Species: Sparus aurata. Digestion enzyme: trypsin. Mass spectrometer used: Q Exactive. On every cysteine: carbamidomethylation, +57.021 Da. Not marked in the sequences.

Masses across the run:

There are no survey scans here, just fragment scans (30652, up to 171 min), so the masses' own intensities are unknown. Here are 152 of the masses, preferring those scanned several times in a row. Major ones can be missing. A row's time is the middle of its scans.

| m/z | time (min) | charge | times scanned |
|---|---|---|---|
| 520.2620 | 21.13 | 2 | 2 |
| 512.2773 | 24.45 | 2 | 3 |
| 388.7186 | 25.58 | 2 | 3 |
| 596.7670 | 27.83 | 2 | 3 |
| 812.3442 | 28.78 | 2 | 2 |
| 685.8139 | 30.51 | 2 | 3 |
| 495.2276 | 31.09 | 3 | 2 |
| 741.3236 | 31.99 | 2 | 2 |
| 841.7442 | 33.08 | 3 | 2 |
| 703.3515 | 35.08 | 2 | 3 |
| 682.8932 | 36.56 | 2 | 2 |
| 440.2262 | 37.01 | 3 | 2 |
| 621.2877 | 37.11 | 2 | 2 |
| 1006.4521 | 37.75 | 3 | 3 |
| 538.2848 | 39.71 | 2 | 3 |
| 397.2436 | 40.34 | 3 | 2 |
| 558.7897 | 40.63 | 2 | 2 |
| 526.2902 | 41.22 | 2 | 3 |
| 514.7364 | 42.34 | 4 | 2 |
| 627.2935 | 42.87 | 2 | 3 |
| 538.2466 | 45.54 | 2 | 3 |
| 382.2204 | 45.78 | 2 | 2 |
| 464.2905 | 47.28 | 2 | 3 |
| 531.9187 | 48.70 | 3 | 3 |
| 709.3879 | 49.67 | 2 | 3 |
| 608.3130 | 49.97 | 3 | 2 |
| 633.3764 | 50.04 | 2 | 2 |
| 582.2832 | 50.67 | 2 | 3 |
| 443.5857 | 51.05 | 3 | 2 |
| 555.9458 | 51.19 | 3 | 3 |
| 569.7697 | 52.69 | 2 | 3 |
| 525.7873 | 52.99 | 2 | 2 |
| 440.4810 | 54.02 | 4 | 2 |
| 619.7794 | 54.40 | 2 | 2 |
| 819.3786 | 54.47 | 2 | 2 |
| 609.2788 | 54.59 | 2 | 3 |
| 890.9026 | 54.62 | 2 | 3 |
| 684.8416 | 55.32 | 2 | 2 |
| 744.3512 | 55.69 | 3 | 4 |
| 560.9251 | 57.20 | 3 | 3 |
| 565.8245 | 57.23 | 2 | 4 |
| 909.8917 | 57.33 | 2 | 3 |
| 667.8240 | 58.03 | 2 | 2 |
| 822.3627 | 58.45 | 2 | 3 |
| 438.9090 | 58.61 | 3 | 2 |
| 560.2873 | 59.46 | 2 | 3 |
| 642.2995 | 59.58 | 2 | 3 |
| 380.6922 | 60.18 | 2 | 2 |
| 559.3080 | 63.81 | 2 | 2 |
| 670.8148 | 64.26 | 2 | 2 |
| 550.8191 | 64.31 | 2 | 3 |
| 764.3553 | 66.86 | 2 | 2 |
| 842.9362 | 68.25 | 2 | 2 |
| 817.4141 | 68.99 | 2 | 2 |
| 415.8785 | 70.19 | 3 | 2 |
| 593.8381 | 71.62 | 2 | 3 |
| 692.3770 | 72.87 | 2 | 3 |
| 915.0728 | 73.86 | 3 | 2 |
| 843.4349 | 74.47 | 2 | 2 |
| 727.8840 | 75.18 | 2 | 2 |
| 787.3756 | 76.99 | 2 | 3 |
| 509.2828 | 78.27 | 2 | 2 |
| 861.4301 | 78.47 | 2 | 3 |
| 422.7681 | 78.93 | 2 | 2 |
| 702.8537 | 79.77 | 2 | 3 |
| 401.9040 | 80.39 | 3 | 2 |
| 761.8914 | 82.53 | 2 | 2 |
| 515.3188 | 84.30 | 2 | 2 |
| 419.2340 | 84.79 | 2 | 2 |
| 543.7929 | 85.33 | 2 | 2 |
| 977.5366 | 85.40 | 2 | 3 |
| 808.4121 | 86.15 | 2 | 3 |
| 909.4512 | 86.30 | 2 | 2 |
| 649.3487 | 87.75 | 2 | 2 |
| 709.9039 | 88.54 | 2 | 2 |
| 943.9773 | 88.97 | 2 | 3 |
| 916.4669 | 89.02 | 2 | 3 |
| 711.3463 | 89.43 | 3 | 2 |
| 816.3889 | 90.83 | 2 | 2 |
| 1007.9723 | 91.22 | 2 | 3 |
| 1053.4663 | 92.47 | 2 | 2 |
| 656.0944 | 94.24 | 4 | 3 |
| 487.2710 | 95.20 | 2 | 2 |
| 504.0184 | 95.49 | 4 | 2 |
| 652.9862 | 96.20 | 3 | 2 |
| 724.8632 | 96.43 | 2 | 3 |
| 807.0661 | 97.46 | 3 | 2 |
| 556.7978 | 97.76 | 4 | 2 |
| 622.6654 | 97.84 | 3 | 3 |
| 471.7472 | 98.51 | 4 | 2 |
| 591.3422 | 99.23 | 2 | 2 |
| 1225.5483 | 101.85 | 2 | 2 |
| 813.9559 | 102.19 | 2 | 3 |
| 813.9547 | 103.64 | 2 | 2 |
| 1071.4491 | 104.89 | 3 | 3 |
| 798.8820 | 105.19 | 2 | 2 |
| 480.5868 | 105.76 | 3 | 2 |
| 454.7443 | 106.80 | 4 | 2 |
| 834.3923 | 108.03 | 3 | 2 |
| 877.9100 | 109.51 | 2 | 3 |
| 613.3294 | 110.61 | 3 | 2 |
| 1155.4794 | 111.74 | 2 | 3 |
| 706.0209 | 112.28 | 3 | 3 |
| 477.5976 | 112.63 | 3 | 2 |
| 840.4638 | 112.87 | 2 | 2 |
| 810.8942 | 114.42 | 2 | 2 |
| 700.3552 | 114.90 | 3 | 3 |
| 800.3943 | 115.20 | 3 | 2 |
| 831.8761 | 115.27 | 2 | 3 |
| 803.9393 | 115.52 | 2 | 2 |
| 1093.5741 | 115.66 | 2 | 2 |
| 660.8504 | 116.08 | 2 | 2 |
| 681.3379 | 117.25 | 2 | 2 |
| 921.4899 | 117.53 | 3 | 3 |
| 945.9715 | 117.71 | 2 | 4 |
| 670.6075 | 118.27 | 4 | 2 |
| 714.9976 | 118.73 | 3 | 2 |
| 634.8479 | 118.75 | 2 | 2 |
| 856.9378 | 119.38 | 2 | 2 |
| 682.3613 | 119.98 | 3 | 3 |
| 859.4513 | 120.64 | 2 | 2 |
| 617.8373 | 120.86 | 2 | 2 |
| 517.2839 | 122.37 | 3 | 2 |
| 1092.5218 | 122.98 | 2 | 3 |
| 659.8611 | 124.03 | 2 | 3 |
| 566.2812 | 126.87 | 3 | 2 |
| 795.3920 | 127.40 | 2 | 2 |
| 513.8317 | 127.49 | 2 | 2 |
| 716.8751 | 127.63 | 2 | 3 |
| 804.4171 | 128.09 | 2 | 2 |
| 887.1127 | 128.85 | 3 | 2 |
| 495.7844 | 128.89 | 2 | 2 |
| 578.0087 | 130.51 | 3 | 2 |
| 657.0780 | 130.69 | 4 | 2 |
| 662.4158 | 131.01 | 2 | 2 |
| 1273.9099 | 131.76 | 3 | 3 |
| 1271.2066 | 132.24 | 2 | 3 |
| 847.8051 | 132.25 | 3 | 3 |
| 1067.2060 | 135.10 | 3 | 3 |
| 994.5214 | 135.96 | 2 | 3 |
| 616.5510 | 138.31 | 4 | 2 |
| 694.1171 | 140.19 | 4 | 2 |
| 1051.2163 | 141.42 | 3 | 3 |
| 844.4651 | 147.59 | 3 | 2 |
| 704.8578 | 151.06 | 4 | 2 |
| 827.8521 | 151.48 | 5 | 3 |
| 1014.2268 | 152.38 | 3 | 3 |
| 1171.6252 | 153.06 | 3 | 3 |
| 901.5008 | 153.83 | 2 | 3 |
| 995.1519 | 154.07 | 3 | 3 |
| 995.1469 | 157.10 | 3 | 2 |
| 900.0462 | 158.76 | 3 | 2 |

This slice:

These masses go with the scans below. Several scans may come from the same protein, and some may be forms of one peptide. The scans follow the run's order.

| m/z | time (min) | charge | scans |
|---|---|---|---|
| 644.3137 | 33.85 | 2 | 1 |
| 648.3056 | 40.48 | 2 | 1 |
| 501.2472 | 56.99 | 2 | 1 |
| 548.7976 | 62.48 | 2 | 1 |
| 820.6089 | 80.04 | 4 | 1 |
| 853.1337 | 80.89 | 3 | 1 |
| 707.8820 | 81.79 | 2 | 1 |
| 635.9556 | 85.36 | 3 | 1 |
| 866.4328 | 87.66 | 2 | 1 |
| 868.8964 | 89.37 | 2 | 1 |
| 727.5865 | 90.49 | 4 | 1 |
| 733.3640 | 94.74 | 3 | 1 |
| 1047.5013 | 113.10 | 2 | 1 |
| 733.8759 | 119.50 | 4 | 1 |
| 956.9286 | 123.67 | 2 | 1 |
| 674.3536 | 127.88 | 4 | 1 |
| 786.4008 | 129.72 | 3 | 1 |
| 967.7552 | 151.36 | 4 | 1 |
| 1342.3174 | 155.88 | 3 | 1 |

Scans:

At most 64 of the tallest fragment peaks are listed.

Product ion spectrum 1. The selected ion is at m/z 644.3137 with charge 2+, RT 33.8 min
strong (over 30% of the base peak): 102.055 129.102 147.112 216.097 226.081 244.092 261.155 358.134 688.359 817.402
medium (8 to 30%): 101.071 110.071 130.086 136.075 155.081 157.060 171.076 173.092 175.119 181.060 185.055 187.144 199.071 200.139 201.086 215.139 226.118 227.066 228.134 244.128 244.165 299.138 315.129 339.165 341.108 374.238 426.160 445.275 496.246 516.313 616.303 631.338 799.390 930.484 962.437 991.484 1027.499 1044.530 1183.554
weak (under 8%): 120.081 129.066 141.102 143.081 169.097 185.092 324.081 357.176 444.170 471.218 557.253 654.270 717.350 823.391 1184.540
Marked peaks:
y1+	147.112
y2+	261.155
y3+	374.238
y4+	445.275
y5+	516.313
y6+	631.338
y7+	688.359
y8+	817.402
y9+	930.484
y10+	1044.530
b2+	244.092
b3+	358.134
b4+	471.218
y1-H2O+	129.102
y1-NH3+	130.086
y2-NH3+	244.128
y8-H2O+	799.390
y10-NH3+	1027.499
b2-H2O+	226.081
b2-NH3+	227.066
b3-NH3+	341.108
a2+	216.097
int. AA	143.081
int. NL-CO	200.139
int. NL	228.134
int. GDAA	315.129
int. ENL-H2O	339.165
int. ENL	357.176
immonium E	102.055
Putative peptide: NENLEGDAALNK - 0.99

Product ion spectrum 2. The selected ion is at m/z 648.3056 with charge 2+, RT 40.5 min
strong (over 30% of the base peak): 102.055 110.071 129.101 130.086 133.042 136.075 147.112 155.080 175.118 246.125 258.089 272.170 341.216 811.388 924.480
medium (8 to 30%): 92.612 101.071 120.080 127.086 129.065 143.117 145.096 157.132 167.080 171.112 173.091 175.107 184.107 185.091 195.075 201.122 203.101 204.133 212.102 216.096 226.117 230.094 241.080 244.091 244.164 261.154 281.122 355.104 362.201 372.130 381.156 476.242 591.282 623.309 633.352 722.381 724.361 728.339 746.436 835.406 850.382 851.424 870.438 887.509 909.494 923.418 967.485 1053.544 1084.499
Marked peaks:
y1+	147.112
y2+	261.154
y3+	362.201
y4+	476.242
y5+	623.309
y6+	724.361
y7+	811.388
y8+	924.480
y9+	1084.499
y10++	591.282
b2+	212.102
b3+	372.130
y1-H2O+	129.101
y1-NH3+	130.086
b2-NH3+	195.075
b3-NH3+	355.104
a2+	184.107
immonium F	120.080
immonium C(cam)	133.042
Putative peptide: NPCISTFNTNK - 0.99
Probably co-isolated: ATAGSYIASQTVK (2+), giving b2+ 173.091, y6+ 633.352, y7+ 746.436, y8+ 909.494, y10+ 1053.544

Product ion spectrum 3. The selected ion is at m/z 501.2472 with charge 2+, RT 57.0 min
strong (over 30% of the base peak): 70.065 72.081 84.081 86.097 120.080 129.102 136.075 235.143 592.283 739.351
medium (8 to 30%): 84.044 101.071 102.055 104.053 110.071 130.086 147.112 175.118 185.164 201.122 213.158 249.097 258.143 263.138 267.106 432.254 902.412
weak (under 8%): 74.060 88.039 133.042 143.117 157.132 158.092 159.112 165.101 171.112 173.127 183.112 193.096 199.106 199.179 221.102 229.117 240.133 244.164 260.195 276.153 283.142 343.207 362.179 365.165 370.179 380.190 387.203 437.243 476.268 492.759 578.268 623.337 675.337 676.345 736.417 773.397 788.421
Marked peaks:
y1+	175.118
y4+	432.254
y5+	592.283
y6+	739.351
y6++	370.179
y7+	902.412
b2+	263.138
y1-NH3+	158.092
a2+	235.143
int. SI-CO	173.127
int. SI-H2O	183.112
int. SI	201.122
int. GSI-H2O	240.133
int. GSI	258.143
immonium V	72.081
immonium L/I	86.097
immonium F	120.080
immonium C(cam)	133.042
immonium Y	136.075
Putative peptide: VYFCGSIR - 0.99
Probably co-isolated: EHLFSLEK (2+), giving y1+ 147.112, b2+ 267.106, y2+ 276.153, b3+ 380.190, y4+ 476.268, y5+ 623.337, y6+ 736.417

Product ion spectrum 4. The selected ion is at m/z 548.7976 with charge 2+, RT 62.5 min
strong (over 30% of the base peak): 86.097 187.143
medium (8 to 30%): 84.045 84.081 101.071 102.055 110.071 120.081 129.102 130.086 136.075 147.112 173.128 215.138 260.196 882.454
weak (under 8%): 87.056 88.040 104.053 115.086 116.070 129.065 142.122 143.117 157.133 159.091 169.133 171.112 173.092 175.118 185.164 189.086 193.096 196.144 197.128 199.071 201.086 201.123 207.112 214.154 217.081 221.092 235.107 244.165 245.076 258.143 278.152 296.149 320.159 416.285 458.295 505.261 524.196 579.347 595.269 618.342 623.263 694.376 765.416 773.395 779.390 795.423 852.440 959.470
Marked peaks:
y1+	147.112
y2+	260.196
y4+	416.285
y5+	579.347
y6+	694.376
y7+	795.423
y8+	882.454
b2+	215.138
y1-H2O+	129.102
y1-NH3+	130.086
b2-H2O+	197.128
a2+	187.143
int. IS-CO	173.128
int. ST	189.086
int. YG-CO	193.096
int. TD-H2O	199.071
int. IS	201.123
int. TD	217.081
int. YG	221.092
int. YGV	320.159
immonium K-NH3	84.081
immonium L/I	86.097
immonium D	88.040
immonium Y	136.075
Putative peptide: TISTDYGVLK - 0.99

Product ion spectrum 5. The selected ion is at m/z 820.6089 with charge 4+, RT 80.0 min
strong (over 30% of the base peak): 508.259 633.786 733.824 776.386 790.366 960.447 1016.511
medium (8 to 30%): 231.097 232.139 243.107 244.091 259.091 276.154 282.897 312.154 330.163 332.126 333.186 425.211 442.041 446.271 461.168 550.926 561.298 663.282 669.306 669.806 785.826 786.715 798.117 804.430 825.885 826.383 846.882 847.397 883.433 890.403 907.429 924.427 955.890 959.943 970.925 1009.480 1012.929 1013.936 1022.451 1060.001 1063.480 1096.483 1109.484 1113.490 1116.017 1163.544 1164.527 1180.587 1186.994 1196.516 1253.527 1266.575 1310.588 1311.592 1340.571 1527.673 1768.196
Marked peaks:
y2+	232.139
y3+	333.186
y4+	446.271
y5+	561.298
y7+	776.386
y8+	907.429
y9+	1022.451
y10+	1109.484
y11+	1196.516
y12+	1253.527
y13+	1340.571
b4+	508.259
b12+	1266.575
b12++	633.786
b13++	669.306
b14++	733.824
b15++	790.366
b16++	825.885
b16+++	550.926
b17++	890.403
b19++	1013.936
b23++	1186.994
b8-NH3+	847.397
int. TE	231.097
int. QD	244.091
int. DLT-H2O	312.154
int. DLT	330.163
b13++ iso1	669.806
b16++ iso1	826.383
Putative peptide: DRVHPGTTGTEDAEIAECSGSSDMSQDLTGR - 0.99

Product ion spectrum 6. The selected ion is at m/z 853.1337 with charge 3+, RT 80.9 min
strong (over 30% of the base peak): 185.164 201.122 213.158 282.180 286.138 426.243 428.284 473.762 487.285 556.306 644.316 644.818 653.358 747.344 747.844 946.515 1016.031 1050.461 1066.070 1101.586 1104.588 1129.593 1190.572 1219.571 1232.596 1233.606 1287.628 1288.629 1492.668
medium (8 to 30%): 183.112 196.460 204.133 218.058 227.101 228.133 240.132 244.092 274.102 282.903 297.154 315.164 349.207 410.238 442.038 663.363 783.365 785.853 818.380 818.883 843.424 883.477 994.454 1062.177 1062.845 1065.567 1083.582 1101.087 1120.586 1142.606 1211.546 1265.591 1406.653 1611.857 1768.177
Marked peaks:
y3+	349.207
y6+	663.363
y9+	946.515
y9++	473.762
y11+	1104.588
y20++	1016.031
y21++	1065.567
y22++	1101.087
y23++	1129.593
b2+	201.122
b12+	1142.606
b17+	1611.857
y23-H2O++	1120.586
b2-H2O+	183.112
b3-H2O+	282.180
b5-H2O+	410.238
int. VGA	228.133
int. PST	286.138
int. SVQ-H2O	297.154
int. SVQ	315.164
y21++ iso1	1066.070
y22++ iso1	1101.586
Putative peptide: LSVGAVSSRPSTPTIGTPSVQSVTTK - 0.90

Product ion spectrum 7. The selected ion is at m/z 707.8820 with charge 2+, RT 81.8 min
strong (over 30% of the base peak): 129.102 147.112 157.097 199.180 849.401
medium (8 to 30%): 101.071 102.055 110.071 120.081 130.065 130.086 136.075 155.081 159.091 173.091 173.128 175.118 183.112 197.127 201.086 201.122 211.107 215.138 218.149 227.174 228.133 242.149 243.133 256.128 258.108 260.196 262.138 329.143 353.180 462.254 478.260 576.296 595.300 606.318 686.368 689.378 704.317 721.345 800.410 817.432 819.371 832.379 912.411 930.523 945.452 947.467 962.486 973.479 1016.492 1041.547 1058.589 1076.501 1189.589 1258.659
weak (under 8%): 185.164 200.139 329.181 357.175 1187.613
Marked peaks:
y1+	147.112
y2+	262.138
y4+	462.254
y5+	576.296
y6+	689.378
y7+	817.432
y8+	930.523
y9+	1058.589
y10+	1187.613
y11+	1258.659
b2+	157.097
b3+	228.133
b4+	357.175
y1-NH3+	130.086
y7-NH3+	800.410
y9-NH3+	1041.547
a2+	129.102
a3+	200.139
a4+	329.181
int. AEQ	329.143
immonium Q	101.071
immonium E	102.055
Putative peptide: GVAEQLQLNSLDK - 0.99

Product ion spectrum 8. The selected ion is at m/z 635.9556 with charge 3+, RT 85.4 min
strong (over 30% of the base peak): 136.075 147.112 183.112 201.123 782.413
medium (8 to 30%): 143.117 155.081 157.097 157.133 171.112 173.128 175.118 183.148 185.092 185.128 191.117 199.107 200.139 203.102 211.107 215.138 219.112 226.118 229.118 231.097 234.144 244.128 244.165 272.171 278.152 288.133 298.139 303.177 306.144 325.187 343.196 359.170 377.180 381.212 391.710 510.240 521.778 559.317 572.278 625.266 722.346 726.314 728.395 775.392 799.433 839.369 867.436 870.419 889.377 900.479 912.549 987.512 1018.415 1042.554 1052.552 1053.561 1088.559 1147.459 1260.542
Marked peaks:
y1+	147.112
y2+	278.152
y4+	510.240
y5+	625.266
y6+	726.314
y7+	889.377
y8+	1018.415
y9+	1147.459
y10+	1260.542
y14++	839.369
b2+	229.118
b2-H2O+	211.107
b3-H2O+	298.139
b8-H2O+	870.419
a2+	201.123
immonium Y	136.075
Putative peptide: EVSSDKLEEYTDTMMK - 0.99

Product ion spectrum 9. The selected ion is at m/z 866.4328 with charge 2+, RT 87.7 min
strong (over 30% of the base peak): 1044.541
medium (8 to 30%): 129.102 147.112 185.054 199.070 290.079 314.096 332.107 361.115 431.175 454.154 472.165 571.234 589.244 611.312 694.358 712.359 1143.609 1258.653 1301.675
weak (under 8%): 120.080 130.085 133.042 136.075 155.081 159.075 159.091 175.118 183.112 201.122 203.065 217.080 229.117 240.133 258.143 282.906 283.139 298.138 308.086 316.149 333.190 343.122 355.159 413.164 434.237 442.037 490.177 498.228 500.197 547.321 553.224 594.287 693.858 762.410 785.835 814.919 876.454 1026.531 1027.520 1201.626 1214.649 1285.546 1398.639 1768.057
Marked peaks:
y1+	147.112
y2+	333.190
y3+	434.237
y4+	547.321
y6+	762.410
y7+	876.454
y9+	1044.541
y10+	1143.609
y11+	1214.649
y12+	1301.675
b2+	203.065
b3+	332.107
b4+	431.175
b6+	589.244
y1-H2O+	129.102
y1-NH3+	130.085
y9-H2O+	1026.531
y9-NH3+	1027.520
b2-H2O+	185.054
b3-H2O+	314.096
b4-H2O+	413.164
b5-H2O+	500.197
b6-H2O+	571.234
int. SA	159.075
int. SE-H2O	199.070
int. EV-CO	201.122
int. SE	217.080
int. EV	229.117
int. VSA-H2O	240.133
int. VSA	258.143
int. PAN	283.139
int. SEV-H2O	298.138
int. SEV	316.149
int. PANSQ	498.228
int. PANSQL	611.312
immonium W	159.091
Putative peptide: DSEVSAVPANSQLTWK - 0.99

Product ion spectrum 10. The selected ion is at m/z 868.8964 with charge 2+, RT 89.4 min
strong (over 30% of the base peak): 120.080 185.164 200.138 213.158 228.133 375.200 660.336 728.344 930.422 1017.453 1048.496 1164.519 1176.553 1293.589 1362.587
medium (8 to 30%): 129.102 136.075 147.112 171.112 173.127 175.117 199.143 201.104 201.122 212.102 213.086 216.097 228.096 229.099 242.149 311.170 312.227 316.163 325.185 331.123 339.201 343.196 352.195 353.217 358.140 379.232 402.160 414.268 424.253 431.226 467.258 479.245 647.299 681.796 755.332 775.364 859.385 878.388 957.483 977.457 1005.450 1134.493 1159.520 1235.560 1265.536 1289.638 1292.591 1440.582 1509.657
Marked peaks:
y1+	175.117
y7+	660.336
y8+	775.364
y10+	1005.450
y11+	1134.493
y12+	1265.536
y13+	1362.587
y13++	681.796
y14+	1509.657
y14++	755.332
b2+	228.133
b3+	375.200
a2+	200.138
int. PME	358.140
immonium F	120.080
Putative peptide: NLFPMETEDGGGVQSR - 0.99

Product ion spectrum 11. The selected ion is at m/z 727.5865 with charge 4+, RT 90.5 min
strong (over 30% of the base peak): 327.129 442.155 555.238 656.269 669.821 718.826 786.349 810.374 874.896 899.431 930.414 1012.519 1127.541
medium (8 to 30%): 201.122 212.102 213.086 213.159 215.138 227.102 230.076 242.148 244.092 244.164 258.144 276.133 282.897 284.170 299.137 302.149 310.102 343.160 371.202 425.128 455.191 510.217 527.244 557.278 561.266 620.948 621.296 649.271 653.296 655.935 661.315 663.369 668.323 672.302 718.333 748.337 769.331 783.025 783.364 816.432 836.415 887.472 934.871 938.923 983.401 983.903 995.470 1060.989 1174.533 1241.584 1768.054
Marked peaks:
y14++	810.374
y15++	874.896
y16++	938.923
y17++	995.470
y18++	1060.989
y20+++	783.025
b2+	276.133
b5+	561.266
y2-H2O+	258.144
y16-NH3++	930.414
y20+++ iso1	783.364
Putative peptide: FQADVPEMLQEGEADDRDQSKLEEK - 0.90

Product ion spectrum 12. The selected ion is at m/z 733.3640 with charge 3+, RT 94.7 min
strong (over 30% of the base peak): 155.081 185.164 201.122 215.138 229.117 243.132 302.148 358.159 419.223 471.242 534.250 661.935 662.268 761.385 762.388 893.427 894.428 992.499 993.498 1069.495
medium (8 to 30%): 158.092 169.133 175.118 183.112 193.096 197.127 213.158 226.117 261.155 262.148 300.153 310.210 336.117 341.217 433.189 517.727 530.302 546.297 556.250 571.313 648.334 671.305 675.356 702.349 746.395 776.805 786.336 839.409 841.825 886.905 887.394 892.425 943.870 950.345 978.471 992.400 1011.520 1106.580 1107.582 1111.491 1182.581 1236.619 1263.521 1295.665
Marked peaks:
y1+	175.118
y5+	530.302
y7+	702.349
y8+	839.409
y10+	1069.495
y11+	1182.581
y12+	1295.665
y12++	648.334
y14++	746.395
y18++	978.471
b2+	243.132
b3+	300.153
y1-NH3+	158.092
a2+	215.138
Putative peptide: LEGYDEPVLITEHGDLGQGR - 0.99

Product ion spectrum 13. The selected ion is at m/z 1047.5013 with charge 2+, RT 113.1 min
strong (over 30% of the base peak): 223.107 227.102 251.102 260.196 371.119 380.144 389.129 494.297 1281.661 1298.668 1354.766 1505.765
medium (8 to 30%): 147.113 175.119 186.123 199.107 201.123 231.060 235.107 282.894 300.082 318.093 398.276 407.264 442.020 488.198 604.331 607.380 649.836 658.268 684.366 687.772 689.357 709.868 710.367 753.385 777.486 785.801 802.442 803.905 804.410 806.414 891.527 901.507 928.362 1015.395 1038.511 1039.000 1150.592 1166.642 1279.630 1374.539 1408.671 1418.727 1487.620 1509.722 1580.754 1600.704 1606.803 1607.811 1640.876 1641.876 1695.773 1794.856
Marked peaks:
y1+	147.113
y2+	260.196
y3+	407.264
y4+	494.297
y5+	607.380
y7+	777.486
y8+	891.527
y11+	1166.642
y12+	1281.661
y13+	1418.727
y13++	709.868
y14+	1505.765
y14++	753.385
y15+	1606.803
y15++	803.905
b2+	231.060
b3+	318.093
b4+	389.129
b5+	488.198
b9+	928.362
b10+	1015.395
b14+	1374.539
b14++	687.772
b15+	1487.620
b16+	1600.704
b3-H2O+	300.082
b4-H2O+	371.119
b7-H2O+	658.268
int. VT	201.123
int. SF	235.107
y13++ iso1	710.367
y15++ iso1	804.410
y15+ iso1	1607.811
Putative peptide: DDSAVTSHDSSTNGLISFLK - 0.99

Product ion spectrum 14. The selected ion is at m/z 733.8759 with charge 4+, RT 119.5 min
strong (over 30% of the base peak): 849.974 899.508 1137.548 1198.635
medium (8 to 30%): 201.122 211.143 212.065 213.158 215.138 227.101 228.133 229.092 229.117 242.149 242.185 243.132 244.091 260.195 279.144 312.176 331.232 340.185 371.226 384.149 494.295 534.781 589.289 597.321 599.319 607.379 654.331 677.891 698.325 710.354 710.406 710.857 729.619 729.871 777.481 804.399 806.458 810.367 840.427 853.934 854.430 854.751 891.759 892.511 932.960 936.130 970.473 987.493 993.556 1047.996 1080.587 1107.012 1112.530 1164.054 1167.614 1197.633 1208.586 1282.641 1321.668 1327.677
Against scan 13, this peptide measures about 838.49 Da heavier. Recurring here: that scan's y2+, y4+, y5+ and y7+. Shifted by that mass, divided by the ion's charge: that scan's b14++ to 1107.012 (b21++ here).
Marked peaks:
y2+	260.195
y4+	494.295
y5+	607.379
y7+	777.481
y8+	892.511
y9+	993.556
y10+	1080.587
y11+	1167.614
y12+	1282.641
y13++	710.354
y15++	804.399
y16++	853.934
y18++	932.960
y20++	1047.996
y24+++	854.751
b2+	242.185
b3+	371.226
b5+	597.321
b6+	710.406
b9++	534.781
b16+++	589.289
b18++	970.473
b21++	1107.012
b25+++	891.759
parent-NH3++++	729.619
int. IEP	340.185
y13++ iso1	710.857
parent-NH3++++ iso1	729.871
y16++ iso1	854.430
Putative peptide: KIEPELKDDSAVTSHDSSTN[+0.9840]GLISFLK - 0.99

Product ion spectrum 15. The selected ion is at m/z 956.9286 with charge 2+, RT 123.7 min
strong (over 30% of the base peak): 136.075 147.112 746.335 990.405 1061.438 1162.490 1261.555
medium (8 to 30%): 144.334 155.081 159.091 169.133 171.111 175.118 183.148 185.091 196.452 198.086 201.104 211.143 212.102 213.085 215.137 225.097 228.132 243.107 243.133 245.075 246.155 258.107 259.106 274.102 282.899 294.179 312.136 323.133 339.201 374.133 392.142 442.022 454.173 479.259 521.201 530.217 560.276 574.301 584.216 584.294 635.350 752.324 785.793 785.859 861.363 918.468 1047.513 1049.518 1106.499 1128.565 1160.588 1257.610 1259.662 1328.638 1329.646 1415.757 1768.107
Marked peaks:
y1+	175.118
y2+	246.155
y6+	560.276
y8+	746.335
y9+	861.363
y10+	990.405
y11+	1061.438
y12+	1162.490
y13+	1261.555
b3+	392.142
b2-H2O+	259.106
b3-H2O+	374.133
b4-H2O+	521.201
int. EGA	258.107
Putative peptide: EFDFLVTAEDGEGAGEAR - 0.99

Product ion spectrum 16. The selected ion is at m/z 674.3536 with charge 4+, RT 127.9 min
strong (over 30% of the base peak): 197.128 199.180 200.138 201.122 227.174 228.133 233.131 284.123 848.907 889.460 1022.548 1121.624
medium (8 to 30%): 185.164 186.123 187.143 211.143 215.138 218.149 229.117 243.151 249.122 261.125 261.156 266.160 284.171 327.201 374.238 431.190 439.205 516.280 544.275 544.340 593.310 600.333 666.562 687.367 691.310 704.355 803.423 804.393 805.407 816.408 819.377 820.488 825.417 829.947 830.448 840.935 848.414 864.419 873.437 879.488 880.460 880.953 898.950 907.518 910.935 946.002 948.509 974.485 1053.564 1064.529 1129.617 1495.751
Marked peaks:
y2+	284.171
y9+	1129.617
y14++	840.935
y15++	889.460
y15+++	593.310
y16++	946.002
b2+	261.125
b6+	691.310
b7+	804.393
y2-H2O+	266.160
y15-H2O++	880.460
y15-NH3++	880.953
b2-CH4SO+	197.128
a2+	233.131
int. PAD	284.123
int. PADF	431.190
int. PADFL	544.275
Putative peptide: M[+15.9949]IPADFLIPAQSQHPIRDNLHHK - 0.90

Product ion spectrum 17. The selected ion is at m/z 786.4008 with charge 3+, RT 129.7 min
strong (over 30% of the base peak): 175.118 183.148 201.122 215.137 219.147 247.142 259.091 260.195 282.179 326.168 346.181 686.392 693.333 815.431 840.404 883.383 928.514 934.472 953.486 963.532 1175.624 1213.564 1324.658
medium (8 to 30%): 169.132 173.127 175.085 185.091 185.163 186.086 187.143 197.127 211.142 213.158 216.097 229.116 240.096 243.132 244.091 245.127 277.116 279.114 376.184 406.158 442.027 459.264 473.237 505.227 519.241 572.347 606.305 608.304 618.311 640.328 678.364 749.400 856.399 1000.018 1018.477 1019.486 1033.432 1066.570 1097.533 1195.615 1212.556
Marked peaks:
y1+	175.118
y3+	346.181
y4+	459.264
y5+	572.347
y6+	686.392
y7+	815.431
y8+	928.514
b6+	640.328
Putative peptide: GKDEPIPSFNESQIENLIGNR - 0.90

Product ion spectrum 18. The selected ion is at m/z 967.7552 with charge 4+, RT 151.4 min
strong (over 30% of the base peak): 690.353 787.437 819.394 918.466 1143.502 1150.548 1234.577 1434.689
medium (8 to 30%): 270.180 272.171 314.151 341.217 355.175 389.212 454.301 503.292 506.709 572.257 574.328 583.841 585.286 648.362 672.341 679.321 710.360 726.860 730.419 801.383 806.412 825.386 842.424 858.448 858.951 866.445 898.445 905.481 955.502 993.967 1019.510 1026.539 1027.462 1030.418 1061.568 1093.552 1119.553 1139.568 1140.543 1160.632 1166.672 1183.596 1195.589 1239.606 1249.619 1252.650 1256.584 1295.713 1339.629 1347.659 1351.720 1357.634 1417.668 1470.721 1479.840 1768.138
Marked peaks:
y4+	389.212
y7+	690.353
y8+	819.394
y9+	918.466
y10+	1019.510
y11+	1150.548
y12+	1249.619
b3+	270.180
b4+	341.217
b5+	454.301
b12+	1166.672
b12++	583.841
b13+	1295.713
b13++	648.362
b15+	1479.840
y8-H2O+	801.383
int. APW	355.175
int. PGTTVE	585.286
int. PWANQI	710.360
Putative peptide: VGLAIKPGTTVEELAPWANQIDMALVMTVEPGFGGQK - 0.90

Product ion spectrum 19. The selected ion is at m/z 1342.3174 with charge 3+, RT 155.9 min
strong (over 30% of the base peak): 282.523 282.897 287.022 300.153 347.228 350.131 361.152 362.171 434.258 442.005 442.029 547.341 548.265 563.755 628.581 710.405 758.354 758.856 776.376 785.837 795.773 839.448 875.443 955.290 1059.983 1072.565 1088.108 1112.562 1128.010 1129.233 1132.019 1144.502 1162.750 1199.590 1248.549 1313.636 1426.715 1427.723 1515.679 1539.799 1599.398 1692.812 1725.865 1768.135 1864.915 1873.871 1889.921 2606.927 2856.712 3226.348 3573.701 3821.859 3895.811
Marked peaks: -
Putative peptide: unidentified

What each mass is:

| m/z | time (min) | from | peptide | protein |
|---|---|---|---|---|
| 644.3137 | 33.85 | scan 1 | NENLEGDAALNK | SUGT1 |
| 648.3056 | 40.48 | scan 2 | NPCISTFNTNK | STRN3 |
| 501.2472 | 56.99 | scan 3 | VYFCGSIR | DNPH1 |
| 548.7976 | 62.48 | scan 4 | TISTDYGVLK | PRDX1 |
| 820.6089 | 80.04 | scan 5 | DRVHPGTTGTEDAEIAECSGSSDMSQDLTGR | PARG |
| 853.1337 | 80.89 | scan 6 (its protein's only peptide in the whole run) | LSVGAVSSRPSTPTIGTPSVQSVTTK | TAF9 (rests on one peptide) |
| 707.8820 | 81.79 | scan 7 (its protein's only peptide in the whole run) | GVAEQLQLNSLDK | XPG N-terminal domain-containing protein (A0A671WHP6) (rests on one peptide) |
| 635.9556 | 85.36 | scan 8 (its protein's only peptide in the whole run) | EVSSDKLEEYTDTMMK | SCGN (rests on one peptide) |
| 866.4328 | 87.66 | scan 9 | DSEVSAVPANSQLTWK | STRN3 |
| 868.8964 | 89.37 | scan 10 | NLFPMETEDGGGVQSR | PARG |
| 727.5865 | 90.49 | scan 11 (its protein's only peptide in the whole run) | FQADVPEMLQEGEADDRDQSKLEEK | MTA3 (rests on one peptide) |
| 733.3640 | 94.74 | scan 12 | LEGYDEPVLITEHGDLGQGR | capza1b |
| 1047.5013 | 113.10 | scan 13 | DDSAVTSHDSSTNGLISFLK | GPI |
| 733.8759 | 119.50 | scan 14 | KIEPELKDDSAVTSHDSSTN[+0.9840]GLISFLK | GPI |
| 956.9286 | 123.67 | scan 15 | EFDFLVTAEDGEGAGEAR | STRN3 |
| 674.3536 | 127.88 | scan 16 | M[+15.9949]IPADFLIPAQSQHPIRDNLHHK | GPI |
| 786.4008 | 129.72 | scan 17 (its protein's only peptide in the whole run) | GKDEPIPSFNESQIENLIGNR | CCAR1 (rests on one peptide) |
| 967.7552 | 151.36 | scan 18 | VGLAIKPGTTVEELAPWANQIDMALVMTVEPGFGGQK | RPEL1 |
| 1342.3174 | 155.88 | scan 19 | unlabelled | - |

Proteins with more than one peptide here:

- Scans 2, 9 and 15: 3 peptides of Striatin-3 (STRN3, A0A671UCZ8). These scans cover residues 153-168, 296-313 and 585-595 of its 762 residues.
- Scans 5 and 10: 2 peptides of poly(ADP-ribose) glycohydrolase (PARG, A0A671Y3X9). These scans cover residues 196-226 and 312-327 of its 776 residues.
- Scans 13, 14 and 16: 3 peptides of Glucose-6-phosphate isomerase (GPI, A0A671TGH4). These scans cover residues 404-426 and 527-553 of its 557 residues.